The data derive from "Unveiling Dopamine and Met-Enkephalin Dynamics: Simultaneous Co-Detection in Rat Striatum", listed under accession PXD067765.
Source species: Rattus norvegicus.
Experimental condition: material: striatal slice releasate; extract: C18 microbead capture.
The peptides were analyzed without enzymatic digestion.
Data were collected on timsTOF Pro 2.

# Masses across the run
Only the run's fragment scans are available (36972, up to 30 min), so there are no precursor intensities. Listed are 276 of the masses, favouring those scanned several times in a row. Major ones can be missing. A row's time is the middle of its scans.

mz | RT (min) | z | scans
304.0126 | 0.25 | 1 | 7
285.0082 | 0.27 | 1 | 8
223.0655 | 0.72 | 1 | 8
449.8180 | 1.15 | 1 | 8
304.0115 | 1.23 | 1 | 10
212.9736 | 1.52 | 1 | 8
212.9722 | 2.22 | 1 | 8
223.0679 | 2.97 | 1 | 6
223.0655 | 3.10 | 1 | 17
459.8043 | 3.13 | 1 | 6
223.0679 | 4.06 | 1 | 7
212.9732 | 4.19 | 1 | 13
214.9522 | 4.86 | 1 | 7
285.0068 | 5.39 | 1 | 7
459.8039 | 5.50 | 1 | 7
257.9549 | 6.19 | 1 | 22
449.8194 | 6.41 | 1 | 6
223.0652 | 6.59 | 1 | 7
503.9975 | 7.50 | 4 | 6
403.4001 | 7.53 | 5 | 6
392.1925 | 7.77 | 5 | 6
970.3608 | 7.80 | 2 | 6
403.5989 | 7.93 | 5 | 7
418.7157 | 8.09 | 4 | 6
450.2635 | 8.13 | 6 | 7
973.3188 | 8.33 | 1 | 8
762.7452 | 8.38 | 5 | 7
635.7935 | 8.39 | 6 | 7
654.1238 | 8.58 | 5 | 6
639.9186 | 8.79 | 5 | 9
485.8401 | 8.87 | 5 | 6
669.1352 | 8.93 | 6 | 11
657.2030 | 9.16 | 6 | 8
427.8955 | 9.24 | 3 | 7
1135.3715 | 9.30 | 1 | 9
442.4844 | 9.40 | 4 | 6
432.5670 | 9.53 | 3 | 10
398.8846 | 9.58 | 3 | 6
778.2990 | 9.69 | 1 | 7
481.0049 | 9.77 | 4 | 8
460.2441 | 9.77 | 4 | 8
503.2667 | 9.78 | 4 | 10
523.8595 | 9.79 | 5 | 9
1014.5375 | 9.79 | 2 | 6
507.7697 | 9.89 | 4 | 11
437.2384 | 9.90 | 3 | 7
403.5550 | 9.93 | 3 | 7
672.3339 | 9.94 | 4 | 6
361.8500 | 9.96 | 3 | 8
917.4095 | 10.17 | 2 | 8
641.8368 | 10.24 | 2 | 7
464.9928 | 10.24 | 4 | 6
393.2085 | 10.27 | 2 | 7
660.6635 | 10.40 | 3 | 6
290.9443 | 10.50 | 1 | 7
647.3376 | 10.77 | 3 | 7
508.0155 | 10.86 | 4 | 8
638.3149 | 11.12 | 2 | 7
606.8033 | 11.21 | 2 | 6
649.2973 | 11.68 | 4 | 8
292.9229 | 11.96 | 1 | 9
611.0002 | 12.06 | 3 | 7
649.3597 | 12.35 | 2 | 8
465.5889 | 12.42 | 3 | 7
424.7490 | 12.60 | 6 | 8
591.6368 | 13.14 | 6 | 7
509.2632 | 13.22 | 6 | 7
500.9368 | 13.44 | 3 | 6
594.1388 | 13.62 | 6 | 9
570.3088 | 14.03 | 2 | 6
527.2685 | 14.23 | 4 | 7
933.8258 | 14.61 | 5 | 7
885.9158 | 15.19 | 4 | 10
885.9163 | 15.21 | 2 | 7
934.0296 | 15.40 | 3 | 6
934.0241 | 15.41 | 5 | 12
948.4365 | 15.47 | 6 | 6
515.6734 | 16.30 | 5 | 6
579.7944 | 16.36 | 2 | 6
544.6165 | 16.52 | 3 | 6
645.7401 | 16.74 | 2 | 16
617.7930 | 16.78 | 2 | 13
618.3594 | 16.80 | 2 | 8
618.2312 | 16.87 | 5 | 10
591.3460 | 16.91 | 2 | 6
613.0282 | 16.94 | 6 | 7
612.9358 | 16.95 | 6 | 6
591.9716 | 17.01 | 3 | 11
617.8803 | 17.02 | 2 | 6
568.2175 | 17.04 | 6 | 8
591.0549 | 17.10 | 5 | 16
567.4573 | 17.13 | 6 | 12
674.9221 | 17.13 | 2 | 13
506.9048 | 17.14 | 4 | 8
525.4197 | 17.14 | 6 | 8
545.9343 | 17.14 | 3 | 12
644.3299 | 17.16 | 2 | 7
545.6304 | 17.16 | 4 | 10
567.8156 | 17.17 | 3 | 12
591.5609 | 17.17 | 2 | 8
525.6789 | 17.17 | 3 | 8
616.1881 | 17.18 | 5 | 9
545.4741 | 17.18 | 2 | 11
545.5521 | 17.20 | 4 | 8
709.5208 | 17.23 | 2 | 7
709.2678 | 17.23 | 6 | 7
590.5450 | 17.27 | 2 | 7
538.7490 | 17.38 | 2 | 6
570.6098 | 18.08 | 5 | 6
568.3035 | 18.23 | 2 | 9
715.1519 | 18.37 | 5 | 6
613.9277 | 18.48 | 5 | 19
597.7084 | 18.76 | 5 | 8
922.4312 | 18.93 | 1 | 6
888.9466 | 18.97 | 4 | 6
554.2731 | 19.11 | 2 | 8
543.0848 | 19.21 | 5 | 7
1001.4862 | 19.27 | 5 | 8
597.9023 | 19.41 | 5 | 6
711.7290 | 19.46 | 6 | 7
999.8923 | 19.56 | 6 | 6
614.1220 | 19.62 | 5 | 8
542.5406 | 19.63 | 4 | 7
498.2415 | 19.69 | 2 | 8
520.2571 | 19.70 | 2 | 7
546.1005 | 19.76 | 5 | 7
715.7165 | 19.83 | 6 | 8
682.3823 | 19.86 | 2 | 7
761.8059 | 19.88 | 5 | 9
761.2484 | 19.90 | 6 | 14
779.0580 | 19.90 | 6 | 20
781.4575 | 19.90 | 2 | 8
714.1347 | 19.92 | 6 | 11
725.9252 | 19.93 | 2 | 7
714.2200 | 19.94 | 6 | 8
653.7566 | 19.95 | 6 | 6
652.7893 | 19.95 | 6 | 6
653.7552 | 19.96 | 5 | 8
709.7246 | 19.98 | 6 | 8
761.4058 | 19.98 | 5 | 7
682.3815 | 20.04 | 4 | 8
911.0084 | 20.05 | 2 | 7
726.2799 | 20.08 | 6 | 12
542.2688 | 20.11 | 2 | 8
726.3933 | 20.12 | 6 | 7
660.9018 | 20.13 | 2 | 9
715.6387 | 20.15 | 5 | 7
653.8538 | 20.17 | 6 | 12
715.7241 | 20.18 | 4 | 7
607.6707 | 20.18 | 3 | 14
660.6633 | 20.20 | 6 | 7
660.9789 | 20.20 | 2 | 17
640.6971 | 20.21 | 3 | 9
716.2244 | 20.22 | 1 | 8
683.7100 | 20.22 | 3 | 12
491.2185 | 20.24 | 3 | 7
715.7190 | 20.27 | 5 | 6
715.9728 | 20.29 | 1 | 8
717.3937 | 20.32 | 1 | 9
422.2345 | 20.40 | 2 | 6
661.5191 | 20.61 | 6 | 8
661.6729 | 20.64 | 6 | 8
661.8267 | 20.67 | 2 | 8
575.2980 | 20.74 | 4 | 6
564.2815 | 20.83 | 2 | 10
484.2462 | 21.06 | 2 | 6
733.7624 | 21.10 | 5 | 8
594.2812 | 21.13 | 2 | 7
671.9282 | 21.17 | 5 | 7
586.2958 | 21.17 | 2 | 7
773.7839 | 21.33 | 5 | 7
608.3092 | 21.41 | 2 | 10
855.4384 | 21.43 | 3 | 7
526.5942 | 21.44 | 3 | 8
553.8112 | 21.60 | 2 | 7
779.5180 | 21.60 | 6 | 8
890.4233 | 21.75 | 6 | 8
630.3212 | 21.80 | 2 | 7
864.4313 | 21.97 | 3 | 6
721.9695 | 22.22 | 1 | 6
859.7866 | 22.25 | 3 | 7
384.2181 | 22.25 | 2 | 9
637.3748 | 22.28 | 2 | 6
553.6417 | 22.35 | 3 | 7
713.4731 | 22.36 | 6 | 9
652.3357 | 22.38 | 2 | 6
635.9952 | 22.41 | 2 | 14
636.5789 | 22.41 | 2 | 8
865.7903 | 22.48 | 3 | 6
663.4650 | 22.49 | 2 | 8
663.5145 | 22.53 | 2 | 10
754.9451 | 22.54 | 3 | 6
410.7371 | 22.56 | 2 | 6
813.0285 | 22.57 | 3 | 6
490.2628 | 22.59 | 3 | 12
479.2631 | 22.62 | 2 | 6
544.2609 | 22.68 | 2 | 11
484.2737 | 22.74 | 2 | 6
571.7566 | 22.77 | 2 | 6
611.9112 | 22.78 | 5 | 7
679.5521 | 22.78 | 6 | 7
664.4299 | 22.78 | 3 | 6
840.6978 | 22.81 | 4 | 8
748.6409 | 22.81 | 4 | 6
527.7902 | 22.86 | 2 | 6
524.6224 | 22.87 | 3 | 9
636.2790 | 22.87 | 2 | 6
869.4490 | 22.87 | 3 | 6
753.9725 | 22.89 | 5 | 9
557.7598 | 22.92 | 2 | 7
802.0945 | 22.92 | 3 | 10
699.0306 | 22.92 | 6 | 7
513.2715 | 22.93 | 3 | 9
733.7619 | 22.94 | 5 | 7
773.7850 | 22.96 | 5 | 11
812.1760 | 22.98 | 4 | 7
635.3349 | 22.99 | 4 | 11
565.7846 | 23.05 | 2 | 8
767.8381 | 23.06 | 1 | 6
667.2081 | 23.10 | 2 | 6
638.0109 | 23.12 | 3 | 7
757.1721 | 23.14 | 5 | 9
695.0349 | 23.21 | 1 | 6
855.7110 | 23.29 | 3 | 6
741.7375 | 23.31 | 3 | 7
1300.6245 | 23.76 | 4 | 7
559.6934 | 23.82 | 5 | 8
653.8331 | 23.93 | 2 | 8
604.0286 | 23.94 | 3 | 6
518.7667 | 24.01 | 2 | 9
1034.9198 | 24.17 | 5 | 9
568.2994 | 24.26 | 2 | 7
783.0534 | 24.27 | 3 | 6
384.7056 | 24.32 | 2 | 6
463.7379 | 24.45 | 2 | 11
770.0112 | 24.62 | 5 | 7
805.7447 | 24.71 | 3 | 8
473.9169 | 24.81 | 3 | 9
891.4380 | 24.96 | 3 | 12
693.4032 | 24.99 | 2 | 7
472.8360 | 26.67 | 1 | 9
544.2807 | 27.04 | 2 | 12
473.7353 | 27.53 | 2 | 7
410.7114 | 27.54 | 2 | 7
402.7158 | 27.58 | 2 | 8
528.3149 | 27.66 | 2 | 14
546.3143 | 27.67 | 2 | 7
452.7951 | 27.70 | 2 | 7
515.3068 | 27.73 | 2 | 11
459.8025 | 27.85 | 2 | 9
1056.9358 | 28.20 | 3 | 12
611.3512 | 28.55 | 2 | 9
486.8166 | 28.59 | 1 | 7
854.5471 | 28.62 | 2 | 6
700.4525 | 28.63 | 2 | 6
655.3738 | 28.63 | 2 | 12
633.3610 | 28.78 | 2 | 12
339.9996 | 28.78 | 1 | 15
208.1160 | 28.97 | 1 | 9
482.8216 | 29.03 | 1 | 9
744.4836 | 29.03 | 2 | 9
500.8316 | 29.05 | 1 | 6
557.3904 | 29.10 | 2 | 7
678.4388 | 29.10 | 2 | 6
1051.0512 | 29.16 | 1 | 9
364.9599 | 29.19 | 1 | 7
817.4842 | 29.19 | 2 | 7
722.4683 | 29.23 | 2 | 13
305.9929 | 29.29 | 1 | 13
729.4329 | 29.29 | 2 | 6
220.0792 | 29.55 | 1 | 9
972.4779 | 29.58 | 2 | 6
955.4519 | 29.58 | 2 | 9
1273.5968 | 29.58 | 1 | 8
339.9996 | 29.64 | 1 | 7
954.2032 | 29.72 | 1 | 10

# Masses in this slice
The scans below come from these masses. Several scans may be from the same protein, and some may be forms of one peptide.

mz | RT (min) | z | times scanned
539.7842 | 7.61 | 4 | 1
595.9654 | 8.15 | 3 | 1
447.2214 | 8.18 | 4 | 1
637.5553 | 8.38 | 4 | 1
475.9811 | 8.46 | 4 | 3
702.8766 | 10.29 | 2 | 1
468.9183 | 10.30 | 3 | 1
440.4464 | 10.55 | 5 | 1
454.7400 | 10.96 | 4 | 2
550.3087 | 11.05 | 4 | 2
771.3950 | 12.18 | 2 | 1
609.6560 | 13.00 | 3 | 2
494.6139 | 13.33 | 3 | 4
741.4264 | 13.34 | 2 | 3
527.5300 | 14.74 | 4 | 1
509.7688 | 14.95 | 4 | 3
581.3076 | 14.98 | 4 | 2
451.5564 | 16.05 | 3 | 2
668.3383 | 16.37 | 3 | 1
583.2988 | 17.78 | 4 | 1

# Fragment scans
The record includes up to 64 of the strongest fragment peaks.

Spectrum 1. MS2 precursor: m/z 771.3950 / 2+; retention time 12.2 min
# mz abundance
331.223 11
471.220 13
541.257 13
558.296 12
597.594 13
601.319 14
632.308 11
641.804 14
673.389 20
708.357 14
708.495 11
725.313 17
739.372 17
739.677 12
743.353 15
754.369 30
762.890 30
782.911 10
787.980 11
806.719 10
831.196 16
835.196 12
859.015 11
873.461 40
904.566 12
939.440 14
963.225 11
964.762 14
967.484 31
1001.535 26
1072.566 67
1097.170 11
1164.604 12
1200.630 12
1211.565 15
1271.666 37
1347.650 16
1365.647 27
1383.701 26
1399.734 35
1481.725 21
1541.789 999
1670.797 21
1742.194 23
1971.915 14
Fragment matches: 331.22: y3, 673.39: y6, 873.46: y8, 1001.54: y9, 1072.57: y10, 1200.63: y11, 1271.67: y12, 1399.73: y13, 541.26: b6, 1211.57: b12, 641.80: b13++, 762.89: prec-NH3++, 1541.79: prec
Top hit: AAQAQAQAEARDALK (confident, 99%)

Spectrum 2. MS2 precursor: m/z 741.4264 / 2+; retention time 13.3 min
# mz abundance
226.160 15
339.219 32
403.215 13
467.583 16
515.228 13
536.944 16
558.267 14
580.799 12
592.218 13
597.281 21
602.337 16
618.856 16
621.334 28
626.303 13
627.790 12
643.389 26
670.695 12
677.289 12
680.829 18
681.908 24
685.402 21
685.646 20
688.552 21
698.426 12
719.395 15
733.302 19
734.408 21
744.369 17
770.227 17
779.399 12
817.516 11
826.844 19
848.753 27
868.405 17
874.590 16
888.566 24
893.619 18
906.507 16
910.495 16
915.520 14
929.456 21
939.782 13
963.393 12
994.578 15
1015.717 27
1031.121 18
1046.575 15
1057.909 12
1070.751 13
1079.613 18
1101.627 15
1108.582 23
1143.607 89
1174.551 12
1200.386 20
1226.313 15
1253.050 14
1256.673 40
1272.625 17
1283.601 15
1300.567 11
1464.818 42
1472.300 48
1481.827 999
Fragment matches: 1046.58: y9, 1143.61: y10, 1256.67: y11, 226.16: b2, 1108.58: b10, 618.86: b11++, 1079.61: y10-CH4SO
Top hit: PKIPSM[Oxidation]STHIKVK (fairly confident, 90%)

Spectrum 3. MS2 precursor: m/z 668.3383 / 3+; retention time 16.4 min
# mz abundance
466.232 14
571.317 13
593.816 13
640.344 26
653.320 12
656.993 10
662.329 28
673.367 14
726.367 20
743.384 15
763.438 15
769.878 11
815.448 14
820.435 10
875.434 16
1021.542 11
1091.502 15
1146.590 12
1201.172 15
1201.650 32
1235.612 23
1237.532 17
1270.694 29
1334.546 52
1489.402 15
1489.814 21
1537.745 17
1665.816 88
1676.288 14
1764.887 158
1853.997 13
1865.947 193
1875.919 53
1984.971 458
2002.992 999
Fragment matches: 763.44: y5, 1021.54: y7, 1537.75: y12, 1665.82: y13, 1764.89: y14, 1865.95: y15, 466.23: b4, 875.43: y6-NH3, 1091.50: y8-NH3, 662.33: prec-H2O+++, 2002.99: prec
Top hit: HTVQSTLQSEEWFRVR (fairly confident, 90%)

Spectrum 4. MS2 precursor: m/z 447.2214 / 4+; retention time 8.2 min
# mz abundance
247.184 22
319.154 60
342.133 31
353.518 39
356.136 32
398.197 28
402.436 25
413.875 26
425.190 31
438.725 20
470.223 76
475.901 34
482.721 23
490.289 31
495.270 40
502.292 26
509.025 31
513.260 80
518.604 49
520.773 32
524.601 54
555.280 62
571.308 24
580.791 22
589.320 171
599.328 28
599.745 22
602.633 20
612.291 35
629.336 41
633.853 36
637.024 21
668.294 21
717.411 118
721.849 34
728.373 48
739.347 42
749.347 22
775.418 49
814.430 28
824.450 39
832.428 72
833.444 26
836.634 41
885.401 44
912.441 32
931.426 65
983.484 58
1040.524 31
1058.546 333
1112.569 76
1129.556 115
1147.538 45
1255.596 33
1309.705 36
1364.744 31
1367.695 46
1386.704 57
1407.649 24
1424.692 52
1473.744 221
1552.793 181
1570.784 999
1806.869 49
Fragment matches: 319.15: y3, 589.32: y6, 717.41: y7, 832.43: y8, 1058.55: y10, 353.52: y10+++, 1129.56: y11, 629.34: y12++, 1386.70: y13, 1473.74: y14, 1570.78: y15, 728.37: b7, 571.31: y6-H2O, 814.43: y8-H2O, 1040.52: y10-H2O, 520.77: y10-H2O++, 1112.57: y11-NH3, 1552.79: y15-H2O, 470.22: PEDK internal, 513.26: PSEKA internal, 612.29: PEDKAA internal, 833.44: y8 M+1
Top hit: SQPSEKAPEDKAAKGDK (confident, 99%)

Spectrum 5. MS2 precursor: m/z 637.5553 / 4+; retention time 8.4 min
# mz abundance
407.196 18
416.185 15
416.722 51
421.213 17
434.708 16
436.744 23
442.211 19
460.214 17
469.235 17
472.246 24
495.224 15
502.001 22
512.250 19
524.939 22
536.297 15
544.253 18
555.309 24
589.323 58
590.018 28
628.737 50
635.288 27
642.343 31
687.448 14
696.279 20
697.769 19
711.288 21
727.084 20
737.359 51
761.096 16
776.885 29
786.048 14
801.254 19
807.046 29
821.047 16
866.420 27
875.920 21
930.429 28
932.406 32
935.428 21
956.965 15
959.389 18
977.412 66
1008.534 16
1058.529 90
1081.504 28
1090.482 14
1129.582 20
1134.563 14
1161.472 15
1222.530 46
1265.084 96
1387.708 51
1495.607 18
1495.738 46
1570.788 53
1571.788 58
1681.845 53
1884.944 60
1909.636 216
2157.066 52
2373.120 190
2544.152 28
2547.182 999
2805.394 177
Relative to scan 4, the neutral mass is about 761.34 Da heavier. Recurring here: scan 4's y6, y10 and y15.
Fragment matches: 589.32: y6, 416.72: y8++, 1058.53: y10, 1129.58: y11, 737.36: y14++, 1570.79: y15, 2157.07: y20, 2373.12: y22, 977.41: b9, 1161.47: b11, 472.25: y9-H2O++, 776.89: y15-H2O++, 1681.85: y16-NH3, 416.19: b8-H2O++, 959.39: b9-H2O, 1134.56: b22-H2O++, 2547.18: prec, 1571.79: y15 M+1
Top hit: SSTDQKDSQPSEKAPEDKAAKGDK (fairly confident, 90%)

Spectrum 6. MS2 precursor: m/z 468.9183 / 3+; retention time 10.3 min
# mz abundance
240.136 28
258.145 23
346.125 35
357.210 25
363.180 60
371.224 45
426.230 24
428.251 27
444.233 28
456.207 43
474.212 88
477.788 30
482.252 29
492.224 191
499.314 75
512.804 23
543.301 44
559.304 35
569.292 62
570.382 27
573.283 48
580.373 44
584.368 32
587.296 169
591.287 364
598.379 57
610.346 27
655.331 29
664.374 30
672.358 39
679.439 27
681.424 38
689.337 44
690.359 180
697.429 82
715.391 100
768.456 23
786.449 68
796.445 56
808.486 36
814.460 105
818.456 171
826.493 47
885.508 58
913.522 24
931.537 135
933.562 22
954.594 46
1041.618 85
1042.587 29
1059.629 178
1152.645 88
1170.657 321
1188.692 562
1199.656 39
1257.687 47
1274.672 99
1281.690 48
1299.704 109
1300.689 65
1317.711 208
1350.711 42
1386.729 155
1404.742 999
Fragment matches: 363.18: y3, 492.22: y4, 591.29: y5, 690.36: y6, 818.46: y7, 931.54: y8, 1059.63: y9, 1188.69: y10, 1317.71: y11, 346.13: b3, 474.21: b4, 587.30: b5, 715.39: b6, 814.46: b7, 913.52: b8, 1170.66: b10, 1257.69: b11, 573.28: y5-H2O, 672.36: y6-H2O, 1041.62: y9-H2O, 1299.70: y11-H2O, 1300.69: y11-NH3, 456.21: b4-H2O, 569.29: b5-H2O, 796.45: b7-H2O, 1152.65: b10-H2O, 559.30: a5, 1404.74: prec, 240.14: EK-H2O internal, 258.15: EK internal, 357.21: VEK internal, 371.22: EKI internal, 444.23: VEKS internal, 499.31: EKIK internal
Top hit: SEEKIKVVEKSE (confident, 99%)

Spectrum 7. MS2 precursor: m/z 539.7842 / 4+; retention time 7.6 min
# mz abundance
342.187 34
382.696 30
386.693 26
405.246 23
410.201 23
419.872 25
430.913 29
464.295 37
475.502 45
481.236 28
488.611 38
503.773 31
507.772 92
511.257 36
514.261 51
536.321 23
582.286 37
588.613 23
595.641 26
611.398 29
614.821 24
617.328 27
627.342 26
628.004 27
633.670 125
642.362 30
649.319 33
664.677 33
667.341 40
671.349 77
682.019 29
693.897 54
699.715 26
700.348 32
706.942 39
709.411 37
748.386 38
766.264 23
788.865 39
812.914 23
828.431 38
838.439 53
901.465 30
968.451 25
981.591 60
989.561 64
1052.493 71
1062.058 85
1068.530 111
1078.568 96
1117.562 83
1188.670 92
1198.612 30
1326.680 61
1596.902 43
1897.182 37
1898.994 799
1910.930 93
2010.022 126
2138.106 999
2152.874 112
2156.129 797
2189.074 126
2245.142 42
Fragment matches: 989.56: y8, 1188.67: y10, 901.47: y16++, 1898.99: y17, 633.67: y17+++, 475.50: y17++++, 968.45: b9, 812.91: b15++, 628.00: b17+++, 2010.02: b18, 828.43: y15-H2O++, 667.34: b6-H2O, 382.70: b7-H2O++, 511.26: b10-H2O++, 1078.57: prec++, 2156.13: prec, 582.29: PKDSPG internal
Top hit: EKPKDSPGEAKKEEAKEKK (fairly confident, 90%)

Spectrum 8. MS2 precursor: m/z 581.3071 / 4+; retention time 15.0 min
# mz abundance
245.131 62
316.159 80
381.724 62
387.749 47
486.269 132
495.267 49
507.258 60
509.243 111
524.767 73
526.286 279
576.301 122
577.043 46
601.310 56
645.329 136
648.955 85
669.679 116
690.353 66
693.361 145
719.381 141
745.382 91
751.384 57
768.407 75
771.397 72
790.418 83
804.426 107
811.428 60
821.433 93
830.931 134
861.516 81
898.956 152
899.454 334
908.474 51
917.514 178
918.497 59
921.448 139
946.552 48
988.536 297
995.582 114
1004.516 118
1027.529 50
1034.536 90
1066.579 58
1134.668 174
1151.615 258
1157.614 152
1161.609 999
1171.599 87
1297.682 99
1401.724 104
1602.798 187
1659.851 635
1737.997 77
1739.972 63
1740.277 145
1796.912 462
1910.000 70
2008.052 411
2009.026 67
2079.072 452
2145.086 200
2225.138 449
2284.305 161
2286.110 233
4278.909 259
Fragment matches: 804.43: y9, 917.51: y10, 988.54: y11, 1151.62: y12, 576.30: y12++, 1401.72: y14, 1602.80: y17, 1659.85: y18, 1796.91: y19, 898.96: y19++, 1910.00: y20, 669.68: y21+++, 693.36: y22+++, 2225.14: y23, 245.13: b2, 316.16: b3, 526.29: b5, 921.45: b10, 1034.54: b11, 1171.60: b12, 486.27: y11-NH3++, 821.43: y18-H2O++, 645.33: b6-H2O, 577.04: prec-NH3++++, 1161.61: prec++
Top hit: PFAPLHGGGSLHYALSRKAGAGGT (confident, 99%)

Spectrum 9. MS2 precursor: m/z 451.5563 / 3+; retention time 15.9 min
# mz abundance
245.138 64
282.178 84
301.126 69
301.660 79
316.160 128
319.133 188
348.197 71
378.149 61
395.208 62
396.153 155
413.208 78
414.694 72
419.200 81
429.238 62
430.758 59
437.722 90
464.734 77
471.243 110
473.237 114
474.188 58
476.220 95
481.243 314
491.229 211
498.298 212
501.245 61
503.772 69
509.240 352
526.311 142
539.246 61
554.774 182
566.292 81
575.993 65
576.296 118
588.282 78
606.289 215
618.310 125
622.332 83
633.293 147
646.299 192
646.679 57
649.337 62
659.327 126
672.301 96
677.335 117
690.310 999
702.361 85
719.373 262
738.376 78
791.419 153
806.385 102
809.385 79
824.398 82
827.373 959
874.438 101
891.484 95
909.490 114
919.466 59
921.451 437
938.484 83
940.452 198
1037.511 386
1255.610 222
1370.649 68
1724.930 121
Relative to scan 8, the neutral mass is about 969.55 Da lighter. Shared peaks include scan 8's b3 and b10. Moved by the same mass: that scan's y18 to 690.31 (y7 here), y19 to 827.37 (y8 here), y20 to 940.45 (y9 here), y23 to 1255.61 (y12 here).
Fragment matches: 319.13: y2, 633.29: y6, 690.31: y7, 827.37: y8, 940.45: y9, 1037.51: y10, 554.77: y11++, 1255.61: y12, 316.16: b3, 413.21: b4, 526.31: b5, 921.45: b10, 301.13: y2-H2O, 501.25: y4-H2O, 672.30: y7-H2O, 809.39: y8-H2O, 395.21: b4-H2O, 702.36: b7-H2O, 498.30: a5, 282.18: APL internal, 348.20: PLH internal
Top hit: PFAPLHGGGSLHY (confident, 99%)

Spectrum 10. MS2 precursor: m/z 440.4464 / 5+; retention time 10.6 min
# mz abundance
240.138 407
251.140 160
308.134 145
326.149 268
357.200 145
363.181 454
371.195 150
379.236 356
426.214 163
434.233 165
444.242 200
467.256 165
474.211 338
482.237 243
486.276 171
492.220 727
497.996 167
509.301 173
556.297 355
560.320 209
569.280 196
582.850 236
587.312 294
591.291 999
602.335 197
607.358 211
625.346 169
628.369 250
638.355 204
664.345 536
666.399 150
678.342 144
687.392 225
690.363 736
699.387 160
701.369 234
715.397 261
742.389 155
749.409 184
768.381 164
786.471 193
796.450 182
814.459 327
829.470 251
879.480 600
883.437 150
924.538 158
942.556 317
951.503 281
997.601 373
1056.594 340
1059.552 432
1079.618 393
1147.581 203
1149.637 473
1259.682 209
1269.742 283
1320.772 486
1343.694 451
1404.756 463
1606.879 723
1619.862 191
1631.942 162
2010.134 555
Compared with scan 6, this peptide measures about 793.46 Da heavier. Shared peaks include that scan's y3, y4, y5 and y6.
Fragment matches: 363.18: y3, 492.22: y4, 591.29: y5, 690.36: y6, 1404.76: y12, 1631.94: y14, 2010.13: y17, 326.15: b3, 666.40: b6, 474.21: y4-H2O, 308.13: b3-H2O, 625.35: b11-H2O++, 444.24: VKSE internal
Top hit: STHIKVKSEEKIKVVEKSE (confident, 99%)

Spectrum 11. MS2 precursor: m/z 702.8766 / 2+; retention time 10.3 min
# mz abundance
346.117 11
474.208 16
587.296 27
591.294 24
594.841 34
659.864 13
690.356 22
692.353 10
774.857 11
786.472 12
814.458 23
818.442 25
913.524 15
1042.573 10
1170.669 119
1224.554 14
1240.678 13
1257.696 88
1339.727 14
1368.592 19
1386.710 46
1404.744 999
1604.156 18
Same neutral mass as scan 6, at another charge and at about the same time. The peaks in common include scan 6's b5, b7, b8, b10, b11, y5, y6 and y7.
Fragment matches: 591.29: y5, 690.36: y6, 818.44: y7, 594.84: y10++, 346.12: b3, 474.21: b4, 587.30: b5, 814.46: b7, 913.52: b8, 1042.57: b9, 1170.67: b10, 1257.70: b11, 1240.68: b11-NH3, 786.47: a7, 1404.74: prec
Top hit: SEEKIKVVEKSE (confident, 99%)

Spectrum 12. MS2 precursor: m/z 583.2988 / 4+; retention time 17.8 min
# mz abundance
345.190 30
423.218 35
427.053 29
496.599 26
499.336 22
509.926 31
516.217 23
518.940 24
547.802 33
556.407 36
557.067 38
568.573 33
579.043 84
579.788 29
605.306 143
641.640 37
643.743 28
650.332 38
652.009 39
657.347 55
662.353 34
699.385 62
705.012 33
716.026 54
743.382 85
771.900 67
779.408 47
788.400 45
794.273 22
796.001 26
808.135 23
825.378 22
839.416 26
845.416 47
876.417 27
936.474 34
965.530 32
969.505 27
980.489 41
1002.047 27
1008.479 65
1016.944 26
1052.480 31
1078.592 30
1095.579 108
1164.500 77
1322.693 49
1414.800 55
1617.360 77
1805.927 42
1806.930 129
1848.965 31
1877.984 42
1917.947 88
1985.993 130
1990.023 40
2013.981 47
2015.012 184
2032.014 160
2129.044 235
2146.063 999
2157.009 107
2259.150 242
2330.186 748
Fragment matches: 547.80: y9++, 605.31: y10++, 1322.69: y11, 743.38: y12++, 771.90: y13++, 2032.01: y17, 2146.06: y18, 716.03: y18+++, 2259.15: y19, 788.40: b7, 845.42: b8, 423.22: b8++, 1008.48: b9, 1990.02: b17, 2013.98: y17-H2O, 2015.01: y17-NH3, 2129.04: y18-NH3, 980.49: a9, 579.04: prec-NH3++++, 2330.19: prec
Top hit: ALNDRFAGYIDKVRQLEAHN (fairly confident, 90%)

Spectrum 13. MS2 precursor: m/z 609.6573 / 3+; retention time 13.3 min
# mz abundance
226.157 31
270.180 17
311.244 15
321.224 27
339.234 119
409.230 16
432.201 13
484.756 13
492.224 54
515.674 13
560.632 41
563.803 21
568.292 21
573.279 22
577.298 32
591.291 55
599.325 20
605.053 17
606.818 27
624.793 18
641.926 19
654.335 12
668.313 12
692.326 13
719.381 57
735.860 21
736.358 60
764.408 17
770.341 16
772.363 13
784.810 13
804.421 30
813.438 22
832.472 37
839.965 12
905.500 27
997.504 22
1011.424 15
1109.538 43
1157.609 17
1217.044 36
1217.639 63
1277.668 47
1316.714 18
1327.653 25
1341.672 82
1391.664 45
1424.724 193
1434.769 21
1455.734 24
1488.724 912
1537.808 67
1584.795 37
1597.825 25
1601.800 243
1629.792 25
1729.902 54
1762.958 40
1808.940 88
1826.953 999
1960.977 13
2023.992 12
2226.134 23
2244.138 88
Compared with scan 2, this peptide measures about 345.11 Da heavier. Recurring here: scan 2's b2. Shifted by that mass: that scan's y9 to 1391.66 (y12 here), y10 to 1488.72 (y13 here), y11 to 1601.80 (y14 here).
Fragment matches: 492.22: y4, 591.29: y5, 719.38: y6, 832.47: y7, 1157.61: y10, 1391.66: y12, 1488.72: y13, 1601.80: y14, 1729.90: y15, 577.30: y15+++, 226.16: b2, 339.23: b3, 573.28: y5-H2O, 1327.65: y12-CH4SO, 1424.72: y13-CH4SO, 735.86: y13-H2O++, 736.36: y13-NH3++, 1537.81: y14-CH4SO, 1584.80: y14-NH3, 321.22: b3-H2O, 311.24: a3, 1826.95: prec
Top hit: PKIPSM[Oxidation]STHIKVKSEE (confident, 99%)

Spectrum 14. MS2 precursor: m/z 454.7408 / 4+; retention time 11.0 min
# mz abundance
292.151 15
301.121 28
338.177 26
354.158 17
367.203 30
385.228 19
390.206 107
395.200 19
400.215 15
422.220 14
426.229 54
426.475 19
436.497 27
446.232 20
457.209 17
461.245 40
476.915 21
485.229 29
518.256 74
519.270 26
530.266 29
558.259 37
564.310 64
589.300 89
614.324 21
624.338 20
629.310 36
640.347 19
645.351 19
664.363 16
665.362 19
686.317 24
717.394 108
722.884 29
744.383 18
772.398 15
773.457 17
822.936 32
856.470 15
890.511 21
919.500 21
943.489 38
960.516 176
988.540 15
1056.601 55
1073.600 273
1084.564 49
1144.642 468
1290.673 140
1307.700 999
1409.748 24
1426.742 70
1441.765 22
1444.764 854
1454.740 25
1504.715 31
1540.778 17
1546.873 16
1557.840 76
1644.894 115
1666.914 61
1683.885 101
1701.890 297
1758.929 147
Fragment matches: 390.21: y4, 461.25: y5, 518.26: y6, 589.30: y7, 717.39: y8, 960.52: y10, 1073.60: y11, 1144.64: y12, 1307.70: y13, 1444.76: y14, 722.88: y14++, 1557.84: y15, 1644.89: y16, 822.94: y16++, 1701.89: y17, 426.23: y17++++, 1758.93: y18, 614.32: b12++, 1426.74: b15, 1540.78: b17, 856.47: y9-NH3, 1056.60: y11-NH3, 564.31: y12-NH3++, 1290.67: y13-NH3, 645.35: y13-H2O++, 1683.89: y17-H2O, 301.12: HY internal, 338.18: SLH internal, 395.20: GSLH internal, 426.48: y17++++ M+1
Top hit: GGGSLHYALSRKAGAGGTR (confident, 99%)

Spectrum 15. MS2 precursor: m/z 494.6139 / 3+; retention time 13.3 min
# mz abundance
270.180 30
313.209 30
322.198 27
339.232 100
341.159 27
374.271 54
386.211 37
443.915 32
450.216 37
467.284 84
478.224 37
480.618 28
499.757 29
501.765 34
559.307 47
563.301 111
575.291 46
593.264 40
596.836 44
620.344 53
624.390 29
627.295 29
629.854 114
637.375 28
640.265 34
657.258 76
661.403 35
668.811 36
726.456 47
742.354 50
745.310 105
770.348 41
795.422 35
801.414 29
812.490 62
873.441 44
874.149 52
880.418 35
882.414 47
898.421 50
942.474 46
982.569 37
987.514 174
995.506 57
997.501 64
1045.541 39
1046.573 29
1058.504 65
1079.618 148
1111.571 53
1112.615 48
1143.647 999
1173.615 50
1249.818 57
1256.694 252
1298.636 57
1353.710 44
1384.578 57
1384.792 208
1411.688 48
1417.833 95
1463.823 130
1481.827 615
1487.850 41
Compared with scan 13, this peptide measures about 345.13 Da lighter. The peaks in common include that scan's b3. Moved by the same mass: scan 13's y10 to 812.49 (y7 here), y14 to 1256.69 (y11 here), y15 to 1384.79 (y12 here).
Fragment matches: 374.27: y3, 812.49: y7, 1046.57: y9, 1143.65: y10, 1256.69: y11, 1384.79: y12, 339.23: b3, 995.51: b9, 942.47: y8-NH3, 982.57: y9-CH4SO, 1079.62: y10-CH4SO, 563.30: y10-H2O++, 620.34: y11-NH3++, 322.20: b3-NH3, 1481.83: prec, 657.26: PSM[Oxidation]STH internal
Top hit: PKIPSM[Oxidation]STHIKVK (confident, 99%)

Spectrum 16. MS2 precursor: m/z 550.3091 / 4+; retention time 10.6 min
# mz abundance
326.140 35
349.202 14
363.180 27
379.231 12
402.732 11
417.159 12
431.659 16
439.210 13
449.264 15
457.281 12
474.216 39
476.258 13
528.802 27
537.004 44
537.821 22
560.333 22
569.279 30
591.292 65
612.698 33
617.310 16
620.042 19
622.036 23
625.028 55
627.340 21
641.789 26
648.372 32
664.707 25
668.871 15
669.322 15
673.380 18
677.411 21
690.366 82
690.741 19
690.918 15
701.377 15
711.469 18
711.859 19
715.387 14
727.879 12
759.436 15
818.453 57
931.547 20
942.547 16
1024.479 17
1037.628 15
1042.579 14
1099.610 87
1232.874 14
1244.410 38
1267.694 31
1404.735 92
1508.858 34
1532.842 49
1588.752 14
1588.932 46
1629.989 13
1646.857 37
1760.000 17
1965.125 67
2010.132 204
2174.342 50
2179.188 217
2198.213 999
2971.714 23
The same neutral mass as scan 10, at another charge and at about the same time. Recurring here: that scan's b3, y3, y5, y6, y12 and y17.
Fragment matches: 363.18: y3, 591.29: y5, 690.37: y6, 818.45: y7, 931.55: y8, 1404.74: y12, 1532.84: y13, 1760.00: y15, 625.03: y16+++, 2010.13: y17, 326.14: b3, 439.21: b4, 1267.69: b11, 1508.86: b13, 612.70: b16+++, 474.22: y4-H2O, 457.28: y8-H2O++, 1042.58: y9-NH3, 648.37: b6-H2O, 1099.61: prec++, 2198.21: prec
Top hit: STHIKVKSEEKIKVVEKSE (confident, 99%)

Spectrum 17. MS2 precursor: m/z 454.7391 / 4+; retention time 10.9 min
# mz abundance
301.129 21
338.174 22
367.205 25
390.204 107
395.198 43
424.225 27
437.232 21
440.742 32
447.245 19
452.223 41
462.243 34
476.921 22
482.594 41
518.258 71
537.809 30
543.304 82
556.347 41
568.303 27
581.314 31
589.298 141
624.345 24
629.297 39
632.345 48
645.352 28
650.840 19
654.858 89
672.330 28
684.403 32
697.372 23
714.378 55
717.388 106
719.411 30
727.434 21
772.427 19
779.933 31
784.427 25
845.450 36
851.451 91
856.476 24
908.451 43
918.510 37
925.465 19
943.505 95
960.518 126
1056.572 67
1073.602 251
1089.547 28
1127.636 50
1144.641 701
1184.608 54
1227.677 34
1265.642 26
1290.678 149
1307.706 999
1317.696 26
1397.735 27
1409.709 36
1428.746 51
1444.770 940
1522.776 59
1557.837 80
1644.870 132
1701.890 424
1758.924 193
Same precursor as scan 14 and at about the same time. Recurring here: that scan's y11, y12, y13, y14, y15, y16, y17 and y18.
Fragment matches: 390.20: y4, 518.26: y6, 589.30: y7, 717.39: y8, 960.52: y10, 1073.60: y11, 1144.64: y12, 1307.71: y13, 1444.77: y14, 1557.84: y15, 1644.87: y16, 1701.89: y17, 851.45: y17++, 1758.92: y18, 856.48: y9-NH3, 943.51: y10-NH3, 1056.57: y11-NH3, 1127.64: y12-NH3, 1290.68: y13-NH3, 645.35: y13-H2O++, 714.38: y14-NH3++, 1409.71: b15-NH3, 1522.78: b17-H2O, 301.13: HY internal, 338.17: SLH internal, 395.20: GSLH internal
Top hit: GGGSLHYALSRKAGAGGTR (confident, 99%)

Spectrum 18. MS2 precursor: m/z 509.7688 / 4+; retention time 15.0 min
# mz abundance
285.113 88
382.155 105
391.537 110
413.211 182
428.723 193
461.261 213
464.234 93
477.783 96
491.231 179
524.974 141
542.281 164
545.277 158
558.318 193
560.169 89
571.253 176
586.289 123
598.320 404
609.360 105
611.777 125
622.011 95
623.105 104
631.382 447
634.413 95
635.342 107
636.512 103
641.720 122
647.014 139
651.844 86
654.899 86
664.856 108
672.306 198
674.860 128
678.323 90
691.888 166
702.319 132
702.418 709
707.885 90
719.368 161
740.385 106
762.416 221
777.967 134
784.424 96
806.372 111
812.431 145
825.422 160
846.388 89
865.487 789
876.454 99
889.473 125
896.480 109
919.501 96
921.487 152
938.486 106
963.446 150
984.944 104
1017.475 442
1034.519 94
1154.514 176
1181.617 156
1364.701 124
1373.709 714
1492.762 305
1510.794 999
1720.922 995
Relative to scan 9, this peptide measures about 683.40 Da heavier. The peaks in common include scan 9's b4. Moved by the same mass, divided by the ion's charge: scan 9's y7 to 1373.71 (y14 here), y8 to 1510.79 (y15 here), y10 to 1720.92 (y17 here), y11++ to 896.48 (y18++ here).
Fragment matches: 631.38: y6, 702.42: y7, 865.49: y8, 558.32: y10++, 1373.71: y14, 1510.79: y15, 812.43: y16++, 1720.92: y17, 896.48: y18++, 647.01: y19+++, 413.21: b4, 921.49: b10, 1034.52: b11, 586.29: b12++, 1492.76: y15-H2O
Top hit: PFAPLHGGGSLHYALSRKAG (confident, 99%)

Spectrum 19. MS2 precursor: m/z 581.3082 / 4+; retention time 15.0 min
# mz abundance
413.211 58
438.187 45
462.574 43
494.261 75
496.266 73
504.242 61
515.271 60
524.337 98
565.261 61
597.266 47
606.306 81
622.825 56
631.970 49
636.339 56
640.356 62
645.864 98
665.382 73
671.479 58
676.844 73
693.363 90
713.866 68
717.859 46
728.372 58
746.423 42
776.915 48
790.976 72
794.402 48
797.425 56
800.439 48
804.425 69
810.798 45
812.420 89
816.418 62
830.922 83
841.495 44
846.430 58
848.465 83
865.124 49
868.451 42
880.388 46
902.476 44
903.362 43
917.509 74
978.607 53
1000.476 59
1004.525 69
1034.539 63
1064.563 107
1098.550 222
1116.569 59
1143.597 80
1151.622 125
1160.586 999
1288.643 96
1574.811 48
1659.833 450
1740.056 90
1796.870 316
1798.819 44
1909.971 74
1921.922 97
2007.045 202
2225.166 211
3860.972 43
The same precursor as scan 8 and at about the same time. Shared peaks include scan 8's b11, y9, y10, y12, y18, y20, y22+++ and y23.
Fragment matches: 804.43: y9, 917.51: y10, 1151.62: y12, 1288.64: y13, 1659.83: y18, 1796.87: y19, 1909.97: y20, 2007.05: y21, 693.36: y22+++, 2225.17: y23, 413.21: b4, 1034.54: b11, 636.34: y13-NH3++, 816.42: b9-H2O, 794.40: b16-H2O++, 1064.56: b22-H2O++
Top hit: PFAPLHGGGSLHYALSRKAGAGGT (fairly confident, 90%)

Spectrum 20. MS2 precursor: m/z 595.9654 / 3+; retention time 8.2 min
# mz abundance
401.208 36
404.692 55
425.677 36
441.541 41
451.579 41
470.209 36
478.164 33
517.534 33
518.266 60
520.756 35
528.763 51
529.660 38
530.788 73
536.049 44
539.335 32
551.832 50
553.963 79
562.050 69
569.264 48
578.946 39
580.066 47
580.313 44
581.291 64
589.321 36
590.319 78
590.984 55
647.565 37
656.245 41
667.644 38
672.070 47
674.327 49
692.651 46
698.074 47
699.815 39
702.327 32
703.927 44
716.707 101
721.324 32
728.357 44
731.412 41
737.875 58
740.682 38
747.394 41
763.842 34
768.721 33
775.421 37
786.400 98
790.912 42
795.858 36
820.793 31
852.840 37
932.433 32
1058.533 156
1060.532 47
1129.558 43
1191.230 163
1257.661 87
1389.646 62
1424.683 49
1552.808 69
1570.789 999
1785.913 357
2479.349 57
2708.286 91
Same neutral mass as scan 4, in a different charge state and at about the same time. The peaks in common include scan 4's b7, y6, y10, y11 and y15.
Fragment matches: 589.32: y6, 1058.53: y10, 1129.56: y11, 1257.66: y12, 1570.79: y15, 728.36: b7, 404.69: b8-NH3++
Top hit: SQPSEKAPEDKAAKGDK (fairly confident, 90%)

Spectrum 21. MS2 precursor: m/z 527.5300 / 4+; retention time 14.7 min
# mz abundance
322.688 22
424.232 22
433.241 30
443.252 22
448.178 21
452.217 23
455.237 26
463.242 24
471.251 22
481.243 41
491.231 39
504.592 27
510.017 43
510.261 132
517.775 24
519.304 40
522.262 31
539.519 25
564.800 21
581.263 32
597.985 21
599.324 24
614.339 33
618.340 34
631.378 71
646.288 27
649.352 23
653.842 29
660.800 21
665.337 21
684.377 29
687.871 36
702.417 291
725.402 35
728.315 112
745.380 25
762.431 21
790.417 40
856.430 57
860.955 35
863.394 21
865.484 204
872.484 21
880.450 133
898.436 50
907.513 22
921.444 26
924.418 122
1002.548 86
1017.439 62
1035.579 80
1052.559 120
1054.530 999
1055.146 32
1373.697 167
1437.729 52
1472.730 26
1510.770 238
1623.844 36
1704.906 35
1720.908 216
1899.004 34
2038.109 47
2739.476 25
Compared with scan 18, this peptide measures about 71.04 Da heavier. Shared peaks include that scan's y6, y7, y8, y14, y15 and y17.
Fragment matches: 631.38: y6, 702.42: y7, 865.48: y8, 433.24: y8++, 1002.55: y9, 1373.70: y14, 1510.77: y15, 1623.84: y16, 1720.91: y17, 860.96: y17++, 597.99: y18+++, 614.34: y6-NH3, 424.23: y8-H2O++
Top hit: APFAPLHGGGSLHYALSRKAG (fairly confident, 90%)

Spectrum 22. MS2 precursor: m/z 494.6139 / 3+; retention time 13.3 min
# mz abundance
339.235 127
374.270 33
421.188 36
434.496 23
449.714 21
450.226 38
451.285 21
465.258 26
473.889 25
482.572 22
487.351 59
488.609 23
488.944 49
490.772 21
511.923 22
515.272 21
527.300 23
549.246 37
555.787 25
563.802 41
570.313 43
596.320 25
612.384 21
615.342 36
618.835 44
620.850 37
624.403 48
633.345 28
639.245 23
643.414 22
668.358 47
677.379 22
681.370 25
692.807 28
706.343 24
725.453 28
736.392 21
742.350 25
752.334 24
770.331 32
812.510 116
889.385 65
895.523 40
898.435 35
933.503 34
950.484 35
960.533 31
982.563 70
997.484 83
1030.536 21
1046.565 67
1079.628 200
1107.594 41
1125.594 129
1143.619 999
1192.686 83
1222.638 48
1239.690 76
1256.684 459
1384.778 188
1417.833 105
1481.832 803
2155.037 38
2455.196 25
Same precursor as scan 15 and at about the same time. Shared peaks include scan 15's b3, y3, y9, y11 and y12.
Fragment matches: 374.27: y3, 487.35: y4, 624.40: y5, 725.45: y6, 1046.57: y9, 1143.62: y10, 1256.68: y11, 1384.78: y12, 339.24: b3, 618.84: b11++, 668.36: b12++, 895.52: y8-CH4SO, 982.56: y9-CH4SO, 515.27: y9-NH3++, 1125.59: y10-H2O, 563.80: y10-NH3++, 1192.69: y11-CH4SO, 1239.69: y11-NH3, 488.61: prec-H2O+++, 488.94: prec-NH3+++, 1481.83: prec
Top hit: PKIPSM[Oxidation]STHIKVK (confident, 99%)

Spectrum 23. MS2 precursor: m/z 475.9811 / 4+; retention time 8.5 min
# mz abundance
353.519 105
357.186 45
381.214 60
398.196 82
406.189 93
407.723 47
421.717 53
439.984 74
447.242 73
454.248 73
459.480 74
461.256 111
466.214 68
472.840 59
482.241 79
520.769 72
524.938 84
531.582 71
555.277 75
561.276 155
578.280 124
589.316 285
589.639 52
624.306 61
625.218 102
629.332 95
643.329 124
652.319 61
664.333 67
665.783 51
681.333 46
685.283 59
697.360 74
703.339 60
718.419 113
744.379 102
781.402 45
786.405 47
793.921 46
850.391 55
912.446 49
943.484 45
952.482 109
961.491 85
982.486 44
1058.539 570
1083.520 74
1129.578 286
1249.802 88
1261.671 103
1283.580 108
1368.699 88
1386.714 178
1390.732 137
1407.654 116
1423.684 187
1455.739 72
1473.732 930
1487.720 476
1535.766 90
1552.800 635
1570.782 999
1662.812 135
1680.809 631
Compared with scan 20, this peptide measures about 115.02 Da heavier. Shared peaks include that scan's y6, y10, y11 and y15.
Fragment matches: 447.24: y4, 589.32: y6, 961.49: y9, 1058.54: y10, 353.52: y10+++, 1129.58: y11, 629.33: y12++, 1386.71: y13, 1473.73: y14, 1570.78: y15, 407.72: y8-H2O++, 943.48: y9-H2O, 520.77: y10-H2O++, 1368.70: y13-H2O, 1455.74: y14-H2O, 1552.80: y15-H2O, 1680.81: y16-H2O
Top hit: DSQPSEKAPEDKAAKGDK (confident, 99%)

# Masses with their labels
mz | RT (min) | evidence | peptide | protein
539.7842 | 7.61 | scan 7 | EKPKDSPGEAKKEEAKEKK | Nefh
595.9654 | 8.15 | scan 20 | SQPSEKAPEDKAAKGDK | Nefh
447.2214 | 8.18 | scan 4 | SQPSEKAPEDKAAKGDK | Nefh
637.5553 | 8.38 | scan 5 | SSTDQKDSQPSEKAPEDKAAKGDK | Nefh
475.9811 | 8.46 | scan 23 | DSQPSEKAPEDKAAKGDK | Nefh
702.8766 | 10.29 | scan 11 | SEEKIKVVEKSE | Nefh
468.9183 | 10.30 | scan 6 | SEEKIKVVEKSE | Nefh
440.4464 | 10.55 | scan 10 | STHIKVKSEEKIKVVEKSE | Nefh
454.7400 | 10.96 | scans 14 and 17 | GGGSLHYALSRKAGAGGTR | Nefh
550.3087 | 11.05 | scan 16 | STHIKVKSEEKIKVVEKSE | Nefh
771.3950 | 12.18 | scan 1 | AAQAQAQAEARDALK | Nefh
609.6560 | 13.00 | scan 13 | PKIPSM[Oxidation]STHIKVKSEE | Nefh
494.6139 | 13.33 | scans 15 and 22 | PKIPSM[Oxidation]STHIKVK | Nefh
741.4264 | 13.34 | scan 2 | PKIPSM[Oxidation]STHIKVK | Nefh
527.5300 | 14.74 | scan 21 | APFAPLHGGGSLHYALSRKAG | Nefh
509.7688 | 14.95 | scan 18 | PFAPLHGGGSLHYALSRKAG | Nefh
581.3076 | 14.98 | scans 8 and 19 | PFAPLHGGGSLHYALSRKAGAGGT | Nefh
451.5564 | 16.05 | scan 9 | PFAPLHGGGSLHY | Nefh
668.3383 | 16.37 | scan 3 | HTVQSTLQSEEWFRVR | Nefh
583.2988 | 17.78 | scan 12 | ALNDRFAGYIDKVRQLEAHN | Nefh

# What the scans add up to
- Scans 1, 2, 3, 4, 5, 6, 7, 8, 9, 10, 11, 12, 13, 14, 15, 16, 17, 18, 19, 20, 21, 22 and 23: 16 peptides of Neurofilament heavy polypeptide (Nefh, P16884). These scans cover residues 13-38, 100-119, 246-260, 277-292, 423-447, 932-950 and 1049-1072 of its 1072 residues.